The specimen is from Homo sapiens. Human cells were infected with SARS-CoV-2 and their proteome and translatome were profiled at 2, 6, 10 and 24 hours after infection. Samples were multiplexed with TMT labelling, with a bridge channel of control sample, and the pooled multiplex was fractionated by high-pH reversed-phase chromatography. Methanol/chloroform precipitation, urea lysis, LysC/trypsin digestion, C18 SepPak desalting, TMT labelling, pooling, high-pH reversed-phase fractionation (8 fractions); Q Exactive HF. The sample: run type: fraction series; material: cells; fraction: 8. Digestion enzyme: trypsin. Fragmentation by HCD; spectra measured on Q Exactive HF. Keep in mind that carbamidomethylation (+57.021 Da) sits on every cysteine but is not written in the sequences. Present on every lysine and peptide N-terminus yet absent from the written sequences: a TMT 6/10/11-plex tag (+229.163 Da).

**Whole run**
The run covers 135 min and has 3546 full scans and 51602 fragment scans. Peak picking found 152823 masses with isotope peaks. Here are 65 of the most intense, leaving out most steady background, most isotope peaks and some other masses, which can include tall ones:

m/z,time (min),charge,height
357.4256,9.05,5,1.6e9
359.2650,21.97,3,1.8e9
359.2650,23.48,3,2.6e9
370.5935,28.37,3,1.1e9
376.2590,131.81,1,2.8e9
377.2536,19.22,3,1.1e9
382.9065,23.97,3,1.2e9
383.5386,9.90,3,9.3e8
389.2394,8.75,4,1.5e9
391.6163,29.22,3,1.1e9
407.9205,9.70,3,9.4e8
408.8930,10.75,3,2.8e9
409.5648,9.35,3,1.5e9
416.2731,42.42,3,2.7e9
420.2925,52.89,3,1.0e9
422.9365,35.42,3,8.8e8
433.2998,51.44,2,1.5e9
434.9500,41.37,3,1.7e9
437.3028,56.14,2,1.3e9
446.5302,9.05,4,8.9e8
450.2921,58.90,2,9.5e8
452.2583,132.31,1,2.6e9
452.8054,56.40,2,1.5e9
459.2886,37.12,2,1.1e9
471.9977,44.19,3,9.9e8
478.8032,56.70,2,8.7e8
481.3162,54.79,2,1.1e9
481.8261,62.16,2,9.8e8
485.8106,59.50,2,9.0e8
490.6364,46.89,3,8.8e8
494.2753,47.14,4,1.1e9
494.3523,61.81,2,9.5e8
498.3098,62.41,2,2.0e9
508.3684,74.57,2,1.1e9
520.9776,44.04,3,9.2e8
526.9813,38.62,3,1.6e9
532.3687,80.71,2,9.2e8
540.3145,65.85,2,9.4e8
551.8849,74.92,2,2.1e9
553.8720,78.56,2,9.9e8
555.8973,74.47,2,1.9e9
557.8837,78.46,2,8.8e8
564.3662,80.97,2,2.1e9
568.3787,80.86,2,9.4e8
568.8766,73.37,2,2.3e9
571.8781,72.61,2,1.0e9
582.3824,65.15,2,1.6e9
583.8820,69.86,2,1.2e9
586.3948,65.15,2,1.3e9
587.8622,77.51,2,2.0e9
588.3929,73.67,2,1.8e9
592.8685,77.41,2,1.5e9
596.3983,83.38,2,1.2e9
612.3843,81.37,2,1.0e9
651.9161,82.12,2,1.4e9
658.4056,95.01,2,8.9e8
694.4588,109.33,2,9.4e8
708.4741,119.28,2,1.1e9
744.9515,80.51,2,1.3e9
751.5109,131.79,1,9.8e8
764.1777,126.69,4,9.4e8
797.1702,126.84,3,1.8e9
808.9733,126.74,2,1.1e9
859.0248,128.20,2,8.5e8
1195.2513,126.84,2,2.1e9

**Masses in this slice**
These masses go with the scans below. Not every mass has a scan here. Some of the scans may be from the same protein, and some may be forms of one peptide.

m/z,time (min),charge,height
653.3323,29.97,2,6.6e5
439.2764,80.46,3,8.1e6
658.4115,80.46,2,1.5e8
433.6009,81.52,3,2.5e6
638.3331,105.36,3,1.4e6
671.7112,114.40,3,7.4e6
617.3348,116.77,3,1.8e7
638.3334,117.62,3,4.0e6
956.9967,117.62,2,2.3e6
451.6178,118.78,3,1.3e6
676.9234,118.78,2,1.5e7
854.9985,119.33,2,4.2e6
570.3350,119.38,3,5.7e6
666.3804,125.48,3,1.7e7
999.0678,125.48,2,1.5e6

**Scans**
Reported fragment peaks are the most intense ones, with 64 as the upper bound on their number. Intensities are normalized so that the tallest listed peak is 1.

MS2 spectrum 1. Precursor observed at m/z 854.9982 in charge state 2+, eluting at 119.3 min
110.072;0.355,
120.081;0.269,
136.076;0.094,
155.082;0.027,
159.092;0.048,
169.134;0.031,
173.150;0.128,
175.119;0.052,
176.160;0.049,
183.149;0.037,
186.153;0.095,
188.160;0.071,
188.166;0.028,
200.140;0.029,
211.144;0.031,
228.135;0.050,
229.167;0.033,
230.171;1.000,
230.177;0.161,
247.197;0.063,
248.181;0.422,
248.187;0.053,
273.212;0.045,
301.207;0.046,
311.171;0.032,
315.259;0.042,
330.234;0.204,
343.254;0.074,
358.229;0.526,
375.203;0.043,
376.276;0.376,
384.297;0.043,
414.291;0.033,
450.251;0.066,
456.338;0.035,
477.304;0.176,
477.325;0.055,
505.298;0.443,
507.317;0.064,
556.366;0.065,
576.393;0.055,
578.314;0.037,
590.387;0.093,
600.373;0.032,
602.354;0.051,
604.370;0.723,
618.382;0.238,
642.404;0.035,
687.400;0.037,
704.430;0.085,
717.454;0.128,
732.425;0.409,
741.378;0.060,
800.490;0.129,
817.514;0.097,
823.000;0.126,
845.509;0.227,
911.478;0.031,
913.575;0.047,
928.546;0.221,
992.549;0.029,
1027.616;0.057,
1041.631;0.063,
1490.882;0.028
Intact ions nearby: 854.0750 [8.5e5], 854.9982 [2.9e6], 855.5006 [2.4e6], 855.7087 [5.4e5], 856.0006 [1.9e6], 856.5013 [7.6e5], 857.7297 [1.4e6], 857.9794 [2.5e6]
Possible identities:
  QFINLM[+15.9949]LPMK - firm, 99%
Annotation: 376.276 (y1), 507.317 (y2), 604.370 (y3), 717.454 (y4), 358.229 (b1), 505.298 (b2), 618.382 (b3), 732.425 (b4), 845.509 (b5), 992.549 (b6), 800.490 (y5-CH4SO), 913.575 (y6-CH4SO), 1027.616 (y7-CH4SO), 600.373 (b3-H2O), 928.546 (b6-CH4SO), 1041.631 (b7-CH4SO), 330.234 (a1), 477.304 (a2), 590.387 (a3), 704.430 (a4), 817.514 (a5), 823.000 (p-CH4SO 2+), 183.149 (internal-LP-CO), 200.140 (internal-IN-CO), 211.144 (internal-LP), 228.135 (internal-IN), 375.203 (internal-FIN), 120.081 (imm F), 230.171 (intact tag)

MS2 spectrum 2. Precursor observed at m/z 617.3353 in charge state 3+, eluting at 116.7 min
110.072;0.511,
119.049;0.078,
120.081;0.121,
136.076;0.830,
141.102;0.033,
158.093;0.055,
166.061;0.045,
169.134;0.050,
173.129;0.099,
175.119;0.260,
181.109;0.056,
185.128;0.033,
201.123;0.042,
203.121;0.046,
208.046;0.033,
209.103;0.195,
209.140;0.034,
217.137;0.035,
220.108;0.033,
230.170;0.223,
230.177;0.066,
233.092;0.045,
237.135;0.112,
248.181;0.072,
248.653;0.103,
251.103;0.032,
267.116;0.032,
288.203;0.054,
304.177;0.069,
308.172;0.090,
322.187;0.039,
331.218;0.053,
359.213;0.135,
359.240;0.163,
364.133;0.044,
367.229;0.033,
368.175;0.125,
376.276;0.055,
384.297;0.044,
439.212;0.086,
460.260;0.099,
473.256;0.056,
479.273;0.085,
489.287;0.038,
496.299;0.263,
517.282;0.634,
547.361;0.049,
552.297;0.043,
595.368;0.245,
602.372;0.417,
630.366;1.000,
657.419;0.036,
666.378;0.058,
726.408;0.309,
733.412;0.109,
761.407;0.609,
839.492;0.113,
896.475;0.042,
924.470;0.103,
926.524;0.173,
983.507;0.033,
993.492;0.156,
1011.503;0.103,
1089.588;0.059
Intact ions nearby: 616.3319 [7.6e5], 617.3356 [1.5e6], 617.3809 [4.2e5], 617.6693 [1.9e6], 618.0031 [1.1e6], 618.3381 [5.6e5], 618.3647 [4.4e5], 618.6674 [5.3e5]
Possible identities:
  ETGLMYSIMVHALR - firm, 99%
Annotation: 175.119 (y1), 288.203 (y2), 359.240 (y3), 496.299 (y4), 248.653 (y4 2+), 595.368 (y5), 726.408 (y6), 839.492 (y7), 926.524 (y8), 1089.588 (y9), 359.213 (b1), 460.260 (b2), 517.282 (b3), 630.366 (b4), 761.407 (b5), 924.470 (b6), 1011.503 (b7), 158.093 (y1-NH3), 479.273 (y4-NH3), 993.492 (b7-H2O), 331.218 (a1), 489.287 (a3), 602.372 (a4), 733.412 (a5), 896.475 (a6), 983.507 (a7), 173.129 (internal-SI-CO), 181.109 (internal-HA-CO), 185.128 (internal-AL), 201.123 (internal-SI), 209.103 (internal-HA), 209.140 (internal-VH-CO), 233.092 (internal-YS-H2O), 237.135 (internal-VH), 251.103 (internal-YS), 308.172 (internal-VHA), 322.187 (internal-HAL), 368.175 (internal-MVH), 439.212 (internal-MVHA), 110.072 (imm H), 136.076 (imm Y), 230.170 (intact tag)

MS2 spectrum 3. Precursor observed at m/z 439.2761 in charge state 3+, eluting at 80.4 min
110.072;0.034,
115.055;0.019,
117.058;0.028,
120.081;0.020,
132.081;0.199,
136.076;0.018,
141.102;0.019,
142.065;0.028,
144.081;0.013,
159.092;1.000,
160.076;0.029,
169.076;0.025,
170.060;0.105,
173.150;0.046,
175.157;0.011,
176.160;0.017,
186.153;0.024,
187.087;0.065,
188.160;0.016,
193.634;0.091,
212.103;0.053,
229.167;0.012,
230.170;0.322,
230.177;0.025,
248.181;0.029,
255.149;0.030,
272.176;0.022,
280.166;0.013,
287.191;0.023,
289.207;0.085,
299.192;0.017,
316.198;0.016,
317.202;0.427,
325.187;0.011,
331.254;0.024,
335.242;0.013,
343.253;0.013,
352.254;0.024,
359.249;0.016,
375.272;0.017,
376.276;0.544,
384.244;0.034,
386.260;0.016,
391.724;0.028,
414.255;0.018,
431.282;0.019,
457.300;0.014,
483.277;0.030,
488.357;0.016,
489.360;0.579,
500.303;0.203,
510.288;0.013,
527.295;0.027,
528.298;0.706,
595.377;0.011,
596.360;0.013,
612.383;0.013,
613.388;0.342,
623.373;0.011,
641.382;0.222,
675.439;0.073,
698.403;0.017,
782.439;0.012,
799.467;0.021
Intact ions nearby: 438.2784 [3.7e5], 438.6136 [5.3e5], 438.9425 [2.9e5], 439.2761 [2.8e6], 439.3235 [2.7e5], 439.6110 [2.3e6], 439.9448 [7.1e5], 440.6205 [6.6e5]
Possible identities:
  SPNLWLK - firm, 99%
Annotation: 376.276 (y1), 489.360 (y2), 675.439 (y3), 317.202 (b1), 414.255 (b2), 528.298 (b3), 641.382 (b4), 359.249 (y1-NH3), 510.288 (b3-H2O), 623.373 (b4-H2O), 289.207 (a1), 386.260 (a2), 613.388 (a4), 212.103 (internal-PN), 325.187 (internal-PNL), 527.295 (internal-NLWL), 159.092 (imm W), 230.170 (intact tag)

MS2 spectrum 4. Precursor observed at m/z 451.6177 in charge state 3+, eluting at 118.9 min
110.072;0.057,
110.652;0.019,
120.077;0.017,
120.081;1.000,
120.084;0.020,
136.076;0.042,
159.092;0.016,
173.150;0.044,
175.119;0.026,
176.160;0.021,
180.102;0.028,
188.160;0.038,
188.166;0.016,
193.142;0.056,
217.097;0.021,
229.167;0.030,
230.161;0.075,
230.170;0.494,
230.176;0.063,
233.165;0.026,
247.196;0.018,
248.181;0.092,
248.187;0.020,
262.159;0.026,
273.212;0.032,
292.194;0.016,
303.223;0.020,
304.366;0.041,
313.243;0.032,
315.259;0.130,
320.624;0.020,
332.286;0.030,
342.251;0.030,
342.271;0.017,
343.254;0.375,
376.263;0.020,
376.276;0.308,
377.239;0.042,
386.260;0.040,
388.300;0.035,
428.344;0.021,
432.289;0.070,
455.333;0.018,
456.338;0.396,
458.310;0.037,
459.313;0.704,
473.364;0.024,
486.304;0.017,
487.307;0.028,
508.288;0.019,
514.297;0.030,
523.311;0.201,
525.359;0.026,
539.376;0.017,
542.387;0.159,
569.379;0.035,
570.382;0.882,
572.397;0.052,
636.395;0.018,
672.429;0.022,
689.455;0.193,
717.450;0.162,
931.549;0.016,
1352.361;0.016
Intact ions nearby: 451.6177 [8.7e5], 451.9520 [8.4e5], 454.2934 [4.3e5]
Possible identities:
  LLNFLM[+15.9949]K - firm, 99%
Annotation: 376.276 (y1), 523.311 (y2), 262.159 (y2 2+), 636.395 (y3), 343.254 (b1), 456.338 (b2), 570.382 (b3), 717.450 (b4), 459.313 (y2-CH4SO), 230.161 (y2-CH4SO 2+), 572.397 (y3-CH4SO), 315.259 (a1), 428.344 (a2), 542.387 (a3), 689.455 (a4), 120.081 (imm F), 230.170 (intact tag)

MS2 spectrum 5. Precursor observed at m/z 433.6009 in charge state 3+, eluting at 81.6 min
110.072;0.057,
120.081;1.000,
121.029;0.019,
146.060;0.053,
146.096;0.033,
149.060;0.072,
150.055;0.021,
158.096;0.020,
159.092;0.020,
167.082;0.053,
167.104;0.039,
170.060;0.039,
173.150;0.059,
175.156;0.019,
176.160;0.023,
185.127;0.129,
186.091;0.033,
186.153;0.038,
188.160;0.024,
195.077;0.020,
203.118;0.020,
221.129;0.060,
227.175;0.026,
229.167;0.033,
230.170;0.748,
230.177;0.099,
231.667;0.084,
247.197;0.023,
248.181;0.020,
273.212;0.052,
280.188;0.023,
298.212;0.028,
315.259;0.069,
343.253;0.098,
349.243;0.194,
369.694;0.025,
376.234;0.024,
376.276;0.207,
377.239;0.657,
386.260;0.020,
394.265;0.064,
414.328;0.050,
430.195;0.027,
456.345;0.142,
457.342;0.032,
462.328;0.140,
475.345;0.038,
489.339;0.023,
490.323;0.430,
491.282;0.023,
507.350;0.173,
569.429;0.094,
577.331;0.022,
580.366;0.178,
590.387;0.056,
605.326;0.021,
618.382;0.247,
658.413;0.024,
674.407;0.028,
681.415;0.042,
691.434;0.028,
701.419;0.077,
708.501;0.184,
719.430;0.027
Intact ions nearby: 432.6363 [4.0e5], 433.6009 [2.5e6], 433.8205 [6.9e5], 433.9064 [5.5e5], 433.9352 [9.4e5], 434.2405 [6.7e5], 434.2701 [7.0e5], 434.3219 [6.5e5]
Possible identities:
  FIQTFGK - good, 95%
Annotation: 376.276 (y1), 580.366 (y3), 681.415 (y4), 377.239 (b1), 490.323 (b2), 618.382 (b3), 719.430 (b4), 701.419 (b4-H2O), 349.243 (a1), 462.328 (a2), 590.387 (a3), 691.434 (a4), 120.081 (imm F), 230.170 (intact tag)

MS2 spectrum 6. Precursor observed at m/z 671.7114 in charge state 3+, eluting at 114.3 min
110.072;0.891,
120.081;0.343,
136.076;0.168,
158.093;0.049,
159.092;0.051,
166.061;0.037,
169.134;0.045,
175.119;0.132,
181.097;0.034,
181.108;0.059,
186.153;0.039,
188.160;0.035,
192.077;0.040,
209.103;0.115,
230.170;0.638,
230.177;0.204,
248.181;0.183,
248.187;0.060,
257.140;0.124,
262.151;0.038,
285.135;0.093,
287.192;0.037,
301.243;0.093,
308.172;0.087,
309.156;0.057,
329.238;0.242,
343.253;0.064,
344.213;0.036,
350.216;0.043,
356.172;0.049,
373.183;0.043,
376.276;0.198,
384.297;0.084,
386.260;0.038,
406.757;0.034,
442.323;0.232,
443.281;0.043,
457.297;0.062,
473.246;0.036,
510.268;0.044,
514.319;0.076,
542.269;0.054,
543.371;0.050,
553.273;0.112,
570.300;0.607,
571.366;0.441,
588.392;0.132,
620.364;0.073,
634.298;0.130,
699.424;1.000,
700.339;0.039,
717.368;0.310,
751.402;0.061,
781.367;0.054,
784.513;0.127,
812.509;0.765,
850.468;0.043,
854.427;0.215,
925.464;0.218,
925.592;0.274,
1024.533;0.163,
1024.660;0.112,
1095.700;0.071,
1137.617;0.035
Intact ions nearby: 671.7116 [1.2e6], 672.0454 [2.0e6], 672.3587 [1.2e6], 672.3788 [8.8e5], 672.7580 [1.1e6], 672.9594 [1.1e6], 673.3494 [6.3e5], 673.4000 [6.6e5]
Possible identities:
  VLEQLIVAHFPM[+15.9949]QSR - firm, 99%
Annotation: 175.119 (y1), 262.151 (y2), 634.298 (y5), 781.367 (y6), 329.238 (b1), 442.323 (b2), 571.366 (b3), 699.424 (b4), 812.509 (b5), 925.592 (b6), 1024.660 (b7), 1095.700 (b8), 158.093 (y1-NH3), 373.183 (y3-NH3), 473.246 (y4-CH4SO), 570.300 (y5-CH4SO), 717.368 (y6-CH4SO), 854.427 (y7-CH4SO), 925.464 (y8-CH4SO), 1024.533 (y9-CH4SO), 1137.617 (y10-CH4SO), 301.243 (a1), 543.371 (a3), 784.513 (a5), 181.108 (internal-AH-CO), 209.103 (internal-AH), 257.140 (internal-HF-CO), 285.135 (internal-HF), 308.172 (internal-VAH), 356.172 (internal-AHF), 110.072 (imm H), 120.081 (imm F), 230.170 (intact tag)

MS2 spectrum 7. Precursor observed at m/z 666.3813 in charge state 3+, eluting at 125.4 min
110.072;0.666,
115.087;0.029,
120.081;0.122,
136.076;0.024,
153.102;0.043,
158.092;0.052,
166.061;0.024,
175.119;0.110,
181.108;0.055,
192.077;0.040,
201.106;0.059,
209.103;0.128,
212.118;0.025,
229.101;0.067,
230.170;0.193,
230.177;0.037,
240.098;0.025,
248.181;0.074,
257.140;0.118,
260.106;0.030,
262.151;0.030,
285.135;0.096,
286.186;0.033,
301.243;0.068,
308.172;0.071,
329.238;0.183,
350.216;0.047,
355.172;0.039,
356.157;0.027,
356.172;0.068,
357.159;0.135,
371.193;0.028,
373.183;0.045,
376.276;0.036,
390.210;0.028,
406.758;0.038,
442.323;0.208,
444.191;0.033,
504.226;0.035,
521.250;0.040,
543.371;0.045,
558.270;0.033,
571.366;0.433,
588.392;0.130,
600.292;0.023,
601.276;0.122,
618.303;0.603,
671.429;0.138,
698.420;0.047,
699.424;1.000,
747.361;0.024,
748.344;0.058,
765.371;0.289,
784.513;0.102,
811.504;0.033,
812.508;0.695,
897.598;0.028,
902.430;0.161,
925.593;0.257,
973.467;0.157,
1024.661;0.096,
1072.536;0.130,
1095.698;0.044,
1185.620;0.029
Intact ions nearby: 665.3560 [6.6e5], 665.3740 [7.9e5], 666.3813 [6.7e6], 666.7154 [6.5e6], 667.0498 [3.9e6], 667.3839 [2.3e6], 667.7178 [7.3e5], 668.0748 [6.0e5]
Compared with scan 6, the neutral mass is about 15.99 Da lighter. Recurring here: scan 6's b3, b4, b5, b6, b7, b8, y1 and y2. Shifted by that mass: scan 6's y5 to 618.303, y6 to 765.371.
Possible identities:
  VLEQLIVAHFPMQSR - firm, 99%
Annotation: 175.119 (y1), 262.151 (y2), 390.210 (y3), 521.250 (y4), 618.303 (y5), 765.371 (y6), 902.430 (y7), 973.467 (y8), 1072.536 (y9), 1185.620 (y10), 329.238 (b1), 442.323 (b2), 571.366 (b3), 699.424 (b4), 812.508 (b5), 925.593 (b6), 1024.661 (b7), 1095.698 (b8), 158.092 (y1-NH3), 373.183 (y3-NH3), 504.226 (y4-NH3), 600.292 (y5-H2O), 601.276 (y5-NH3), 747.361 (y6-H2O), 748.344 (y6-NH3), 301.243 (a1), 543.371 (a3), 671.429 (a4), 784.513 (a5), 897.598 (a6), 181.108 (internal-AH-CO), 201.106 (internal-PM-CO), 209.103 (internal-AH), 229.101 (internal-PM), 257.140 (internal-HF-CO), 260.106 (internal-MQ), 285.135 (internal-HF), 308.172 (internal-VAH), 356.172 (internal-AHF), 357.159 (internal-PMQ), 371.193 (internal-LEQ), 444.191 (internal-PMQS), 110.072 (imm H), 120.081 (imm F), 230.170 (intact tag)

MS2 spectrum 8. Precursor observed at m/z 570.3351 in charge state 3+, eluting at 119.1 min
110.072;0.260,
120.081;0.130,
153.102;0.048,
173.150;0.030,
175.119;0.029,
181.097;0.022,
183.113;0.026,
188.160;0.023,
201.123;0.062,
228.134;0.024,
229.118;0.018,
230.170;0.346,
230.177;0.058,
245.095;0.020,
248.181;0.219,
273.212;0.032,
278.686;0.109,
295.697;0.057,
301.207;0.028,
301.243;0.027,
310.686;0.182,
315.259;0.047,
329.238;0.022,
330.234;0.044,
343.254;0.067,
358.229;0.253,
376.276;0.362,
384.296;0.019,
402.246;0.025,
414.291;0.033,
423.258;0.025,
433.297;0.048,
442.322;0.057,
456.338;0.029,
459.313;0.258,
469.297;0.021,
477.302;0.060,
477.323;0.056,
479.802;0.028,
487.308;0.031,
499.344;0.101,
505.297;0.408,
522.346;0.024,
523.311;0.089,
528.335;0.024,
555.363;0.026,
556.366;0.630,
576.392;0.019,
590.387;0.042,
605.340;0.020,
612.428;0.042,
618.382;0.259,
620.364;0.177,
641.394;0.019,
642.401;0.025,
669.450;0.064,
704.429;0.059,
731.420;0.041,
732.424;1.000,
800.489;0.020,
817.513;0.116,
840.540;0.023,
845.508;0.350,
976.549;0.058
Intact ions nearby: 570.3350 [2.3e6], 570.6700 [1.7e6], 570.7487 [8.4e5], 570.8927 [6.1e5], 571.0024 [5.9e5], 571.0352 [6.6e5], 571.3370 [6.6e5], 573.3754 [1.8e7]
Same neutral mass as scan 1, in a different charge state and at about the same time. A modification may sit on another residue here, which would move the fragments between the two sites. The peaks in common include that scan's b1, b2, b3, b4, b5 and y1.
Possible identities:
  QFINLMLPM[+15.9949]K - firm, 99%
Annotation: 376.276 (y1), 523.311 (y2), 620.364 (y3), 310.686 (y3 2+), 358.229 (b1), 505.297 (b2), 618.382 (b3), 732.424 (b4), 845.508 (b5), 976.549 (b6), 459.313 (y2-CH4SO), 556.366 (y3-CH4SO), 278.686 (y3-CH4SO 2+), 669.450 (y4-CH4SO), 800.489 (y5-CH4SO), 330.234 (a1), 477.302 (a2), 590.387 (a3), 704.429 (a4), 817.513 (a5), 228.134 (internal-IN), 245.095 (internal-PM[+15.9949]), 120.081 (imm F), 230.170 (intact tag)

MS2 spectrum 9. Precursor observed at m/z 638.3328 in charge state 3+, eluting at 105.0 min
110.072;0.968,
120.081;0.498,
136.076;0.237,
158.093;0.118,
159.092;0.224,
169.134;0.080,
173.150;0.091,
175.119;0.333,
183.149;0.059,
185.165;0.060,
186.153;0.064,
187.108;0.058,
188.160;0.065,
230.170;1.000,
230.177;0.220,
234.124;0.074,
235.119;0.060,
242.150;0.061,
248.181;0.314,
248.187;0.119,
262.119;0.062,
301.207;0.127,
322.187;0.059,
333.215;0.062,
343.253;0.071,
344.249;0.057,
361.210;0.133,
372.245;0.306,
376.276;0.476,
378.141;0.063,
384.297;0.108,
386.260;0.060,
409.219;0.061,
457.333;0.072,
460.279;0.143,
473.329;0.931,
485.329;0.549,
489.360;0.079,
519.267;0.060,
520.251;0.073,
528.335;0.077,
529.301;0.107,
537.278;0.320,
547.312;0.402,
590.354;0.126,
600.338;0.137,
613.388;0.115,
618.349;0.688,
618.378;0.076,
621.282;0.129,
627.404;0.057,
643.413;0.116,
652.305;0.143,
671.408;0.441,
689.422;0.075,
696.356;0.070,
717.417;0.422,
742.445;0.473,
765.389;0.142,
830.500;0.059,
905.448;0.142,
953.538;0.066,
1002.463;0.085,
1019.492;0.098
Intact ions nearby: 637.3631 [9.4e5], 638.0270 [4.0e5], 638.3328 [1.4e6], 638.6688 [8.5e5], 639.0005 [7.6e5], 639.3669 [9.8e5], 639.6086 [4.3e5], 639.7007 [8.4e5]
Possible identities:
  MVSAVLNGM[+15.9949]LDQSFR - firm, 99%
Annotation: 175.119 (y1), 322.187 (y2), 409.219 (y3), 537.278 (y4), 652.305 (y5), 765.389 (y6), 361.210 (b1), 460.279 (b2), 547.312 (b3), 618.349 (b4), 717.417 (b5), 830.500 (b6), 158.093 (y1-NH3), 519.267 (y4-H2O), 520.251 (y4-NH3), 905.448 (y8-CH4SO), 1019.492 (y9-CH4SO), 529.301 (b3-H2O), 600.338 (b4-H2O), 333.215 (a1), 590.354 (a4), 689.422 (a5), 120.081 (imm F), 230.170 (intact tag)

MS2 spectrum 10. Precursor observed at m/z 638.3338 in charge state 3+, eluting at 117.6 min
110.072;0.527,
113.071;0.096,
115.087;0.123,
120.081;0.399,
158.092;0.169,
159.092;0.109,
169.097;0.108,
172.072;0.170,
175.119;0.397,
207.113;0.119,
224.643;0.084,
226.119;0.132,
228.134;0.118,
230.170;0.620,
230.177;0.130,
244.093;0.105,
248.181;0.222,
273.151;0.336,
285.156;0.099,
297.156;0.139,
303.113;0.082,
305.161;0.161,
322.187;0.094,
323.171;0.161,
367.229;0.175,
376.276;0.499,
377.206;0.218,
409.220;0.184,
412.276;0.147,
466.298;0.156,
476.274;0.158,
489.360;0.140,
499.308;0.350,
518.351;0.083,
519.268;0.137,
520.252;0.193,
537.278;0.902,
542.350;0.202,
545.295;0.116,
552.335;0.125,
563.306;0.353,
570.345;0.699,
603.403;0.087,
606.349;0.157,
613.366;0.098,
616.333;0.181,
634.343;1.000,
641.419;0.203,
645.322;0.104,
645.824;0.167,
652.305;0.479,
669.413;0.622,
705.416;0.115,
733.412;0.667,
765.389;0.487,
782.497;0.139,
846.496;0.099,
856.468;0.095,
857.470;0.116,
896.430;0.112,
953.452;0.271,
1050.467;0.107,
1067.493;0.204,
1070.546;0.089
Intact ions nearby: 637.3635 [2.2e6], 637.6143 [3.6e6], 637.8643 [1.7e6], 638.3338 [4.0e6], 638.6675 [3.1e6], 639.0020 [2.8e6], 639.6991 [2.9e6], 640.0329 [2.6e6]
The same precursor as scan 9, but 13 min later. A modification may sit on another residue here, which would move the fragments between the two sites. The peaks in common include scan 9's y1, y2, y3, y4, y5 and y6.
Possible identities:
  M[+15.9949]VSAVLNGMLDQSFR - firm, 99%
Annotation: 175.119 (y1), 322.187 (y2), 409.220 (y3), 537.278 (y4), 652.305 (y5), 765.389 (y6), 896.430 (y7), 953.452 (y8), 1067.493 (y9), 377.206 (b1), 476.274 (b2), 563.306 (b3), 634.343 (b4), 733.412 (b5), 846.496 (b6), 158.092 (y1-NH3), 305.161 (y2-NH3), 519.268 (y4-H2O), 520.252 (y4-NH3), 1050.467 (y9-NH3), 412.276 (b2-CH4SO), 499.308 (b3-CH4SO), 545.295 (b3-H2O), 570.345 (b4-CH4SO), 616.333 (b4-H2O), 669.413 (b5-CH4SO), 782.497 (b6-CH4SO), 606.349 (a4), 705.416 (a5), 172.072 (internal-NG), 228.134 (internal-LN), 244.093 (internal-DQ), 285.156 (internal-LNG), 303.113 (internal-NGM), 120.081 (imm F), 230.170 (intact tag)

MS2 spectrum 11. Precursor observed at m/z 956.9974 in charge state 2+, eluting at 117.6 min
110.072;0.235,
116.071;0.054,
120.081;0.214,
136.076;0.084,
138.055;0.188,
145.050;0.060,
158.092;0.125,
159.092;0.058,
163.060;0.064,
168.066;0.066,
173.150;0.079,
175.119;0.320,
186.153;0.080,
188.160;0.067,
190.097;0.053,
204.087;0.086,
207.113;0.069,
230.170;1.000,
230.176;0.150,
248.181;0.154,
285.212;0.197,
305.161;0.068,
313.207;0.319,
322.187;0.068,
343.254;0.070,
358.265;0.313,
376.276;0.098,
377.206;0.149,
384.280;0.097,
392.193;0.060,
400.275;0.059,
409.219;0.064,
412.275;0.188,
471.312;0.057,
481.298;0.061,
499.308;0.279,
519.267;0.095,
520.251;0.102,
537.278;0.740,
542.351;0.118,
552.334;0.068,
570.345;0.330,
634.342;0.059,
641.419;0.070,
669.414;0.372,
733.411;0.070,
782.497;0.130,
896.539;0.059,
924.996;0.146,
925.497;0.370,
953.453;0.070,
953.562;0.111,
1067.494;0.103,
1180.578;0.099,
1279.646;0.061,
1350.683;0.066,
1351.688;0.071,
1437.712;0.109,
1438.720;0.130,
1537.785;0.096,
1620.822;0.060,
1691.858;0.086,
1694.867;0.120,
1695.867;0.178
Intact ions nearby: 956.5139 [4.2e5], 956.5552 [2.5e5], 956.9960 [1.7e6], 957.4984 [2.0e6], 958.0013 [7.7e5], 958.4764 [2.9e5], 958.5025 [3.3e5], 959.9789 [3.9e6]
The same neutral mass as scan 10, in a different charge state and at about the same time. Recurring here: that scan's b4, b5, y1, y2, y3, y4, y8 and y9.
Possible identities:
  M[+15.9949]VSAVLNGMLDQSFR - firm, 99%
Annotation: 175.119 (y1), 322.187 (y2), 409.219 (y3), 537.278 (y4), 953.453 (y8), 1067.494 (y9), 1180.578 (y10), 1279.646 (y11), 1350.683 (y12), 1437.712 (y13), 377.206 (b1), 634.342 (b4), 733.411 (b5), 158.092 (y1-NH3), 305.161 (y2-NH3), 392.193 (y3-NH3), 519.267 (y4-H2O), 520.251 (y4-NH3), 412.275 (b2-CH4SO), 499.308 (b3-CH4SO), 570.345 (b4-CH4SO), 669.414 (b5-CH4SO), 782.497 (b6-CH4SO), 896.539 (b7-CH4SO), 953.562 (b8-CH4SO), 924.996 (p-CH4SO 2+), 120.081 (imm F), 230.170 (intact tag), 1351.688 (y12 M+1), 1438.720 (y13 M+1)

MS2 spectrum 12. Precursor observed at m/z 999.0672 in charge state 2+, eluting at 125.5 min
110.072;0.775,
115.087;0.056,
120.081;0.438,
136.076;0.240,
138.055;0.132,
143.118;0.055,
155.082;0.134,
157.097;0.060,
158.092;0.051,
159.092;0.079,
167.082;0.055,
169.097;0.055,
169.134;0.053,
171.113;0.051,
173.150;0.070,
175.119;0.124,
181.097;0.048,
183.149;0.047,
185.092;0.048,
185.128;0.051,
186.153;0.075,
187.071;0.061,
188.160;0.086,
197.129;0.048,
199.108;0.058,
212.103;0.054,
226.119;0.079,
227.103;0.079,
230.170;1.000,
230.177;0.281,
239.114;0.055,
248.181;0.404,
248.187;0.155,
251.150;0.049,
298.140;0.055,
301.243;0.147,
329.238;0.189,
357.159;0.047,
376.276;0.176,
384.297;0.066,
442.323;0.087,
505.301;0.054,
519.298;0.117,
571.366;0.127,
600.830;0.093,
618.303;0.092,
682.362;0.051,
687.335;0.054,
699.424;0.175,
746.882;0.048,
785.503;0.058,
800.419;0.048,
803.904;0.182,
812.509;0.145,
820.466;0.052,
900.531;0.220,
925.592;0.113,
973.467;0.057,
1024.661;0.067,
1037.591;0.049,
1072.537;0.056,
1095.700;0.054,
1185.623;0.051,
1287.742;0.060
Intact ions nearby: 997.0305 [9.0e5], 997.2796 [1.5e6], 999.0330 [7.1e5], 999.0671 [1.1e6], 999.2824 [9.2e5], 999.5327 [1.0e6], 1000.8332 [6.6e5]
Same neutral mass as scan 7, at another charge and at about the same time. The peaks in common include that scan's b6, b7, b8, y1, y5, y8, y9 and y10.
Possible identities:
  VLEQLIVAHFPMQSR - firm, 99%
Annotation: 175.119 (y1), 618.303 (y5), 973.467 (y8), 1072.537 (y9), 1185.623 (y10), 329.238 (b1), 442.323 (b2), 571.366 (b3), 699.424 (b4), 812.509 (b5), 925.592 (b6), 1024.661 (b7), 1095.700 (b8), 158.092 (y1-NH3), 301.243 (a1), 357.159 (internal-PMQ), 110.072 (imm H), 120.081 (imm F), 230.170 (intact tag)

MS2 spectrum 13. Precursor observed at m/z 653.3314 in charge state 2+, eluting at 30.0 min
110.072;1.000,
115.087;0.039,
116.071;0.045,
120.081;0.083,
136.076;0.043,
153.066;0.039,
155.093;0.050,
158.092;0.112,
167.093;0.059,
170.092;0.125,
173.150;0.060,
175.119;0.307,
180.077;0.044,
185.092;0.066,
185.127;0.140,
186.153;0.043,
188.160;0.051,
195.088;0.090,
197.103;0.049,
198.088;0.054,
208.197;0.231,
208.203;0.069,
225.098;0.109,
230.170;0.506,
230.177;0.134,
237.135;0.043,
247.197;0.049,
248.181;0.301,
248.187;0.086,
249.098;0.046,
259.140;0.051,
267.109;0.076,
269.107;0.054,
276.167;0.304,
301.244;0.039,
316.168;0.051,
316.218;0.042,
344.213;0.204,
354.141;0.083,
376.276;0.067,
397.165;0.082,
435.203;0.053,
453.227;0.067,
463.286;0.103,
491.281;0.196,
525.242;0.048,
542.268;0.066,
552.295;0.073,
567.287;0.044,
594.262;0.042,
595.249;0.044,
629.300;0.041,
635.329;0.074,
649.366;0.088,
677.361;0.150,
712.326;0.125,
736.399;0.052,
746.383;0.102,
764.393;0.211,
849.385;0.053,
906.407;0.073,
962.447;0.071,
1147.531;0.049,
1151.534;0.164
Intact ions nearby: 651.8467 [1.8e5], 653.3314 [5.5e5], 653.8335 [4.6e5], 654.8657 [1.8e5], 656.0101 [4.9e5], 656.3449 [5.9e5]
Possible identities:
  NFWSHETR - firm, 99%
Annotation: 175.119 (y1), 276.167 (y2), 542.268 (y4), 629.300 (y5), 962.447 (y7), 344.213 (b1), 491.281 (b2), 677.361 (b3), 764.393 (b4), 158.092 (y1-NH3), 259.140 (y2-NH3), 525.242 (y4-NH3), 746.383 (b4-H2O), 316.218 (a1), 463.286 (a2), 649.366 (a3), 736.399 (a4), 197.103 (internal-SH-CO), 225.098 (internal-SH), 249.098 (internal-HE-H2O), 267.109 (internal-HE), 354.141 (internal-SHE), 110.072 (imm H), 120.081 (imm F), 230.170 (intact tag)

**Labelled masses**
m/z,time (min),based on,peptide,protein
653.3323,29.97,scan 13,NFWSHETR,PRKDC
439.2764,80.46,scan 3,SPNLWLK,PRKDC
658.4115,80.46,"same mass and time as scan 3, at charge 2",SPNLWLK,PRKDC
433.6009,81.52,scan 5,FIQTFGK,PRKDC
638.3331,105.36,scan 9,MVSAVLNGM[+15.9949]LDQSFR,PRKDC
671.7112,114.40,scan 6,VLEQLIVAHFPM[+15.9949]QSR,PRKDC
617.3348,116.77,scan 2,ETGLMYSIMVHALR,PRKDC
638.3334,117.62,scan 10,M[+15.9949]VSAVLNGMLDQSFR,PRKDC
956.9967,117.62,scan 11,M[+15.9949]VSAVLNGMLDQSFR,PRKDC
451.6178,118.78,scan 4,LLNFLM[+15.9949]K,PRKDC
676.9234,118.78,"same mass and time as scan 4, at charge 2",LLNFLM[+15.9949]K,PRKDC
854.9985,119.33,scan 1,QFINLM[+15.9949]LPMK,PRKDC
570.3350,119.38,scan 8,QFINLMLPM[+15.9949]K,PRKDC
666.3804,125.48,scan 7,VLEQLIVAHFPMQSR,PRKDC
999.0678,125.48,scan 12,VLEQLIVAHFPMQSR,PRKDC

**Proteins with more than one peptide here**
- Scans 1, 2, 3, 4, 5, 6, 7, 8, 9, 10, 11, 12 and 13: 8 peptides of DNA-dependent protein kinase catalytic subunit (PRKDC, P78527). These scans cover residues 1203-1209, 1592-1606, 1713-1727, 2215-2221, 2523-2530, 3632-3638 and 3966-3989 of its 4128 residues.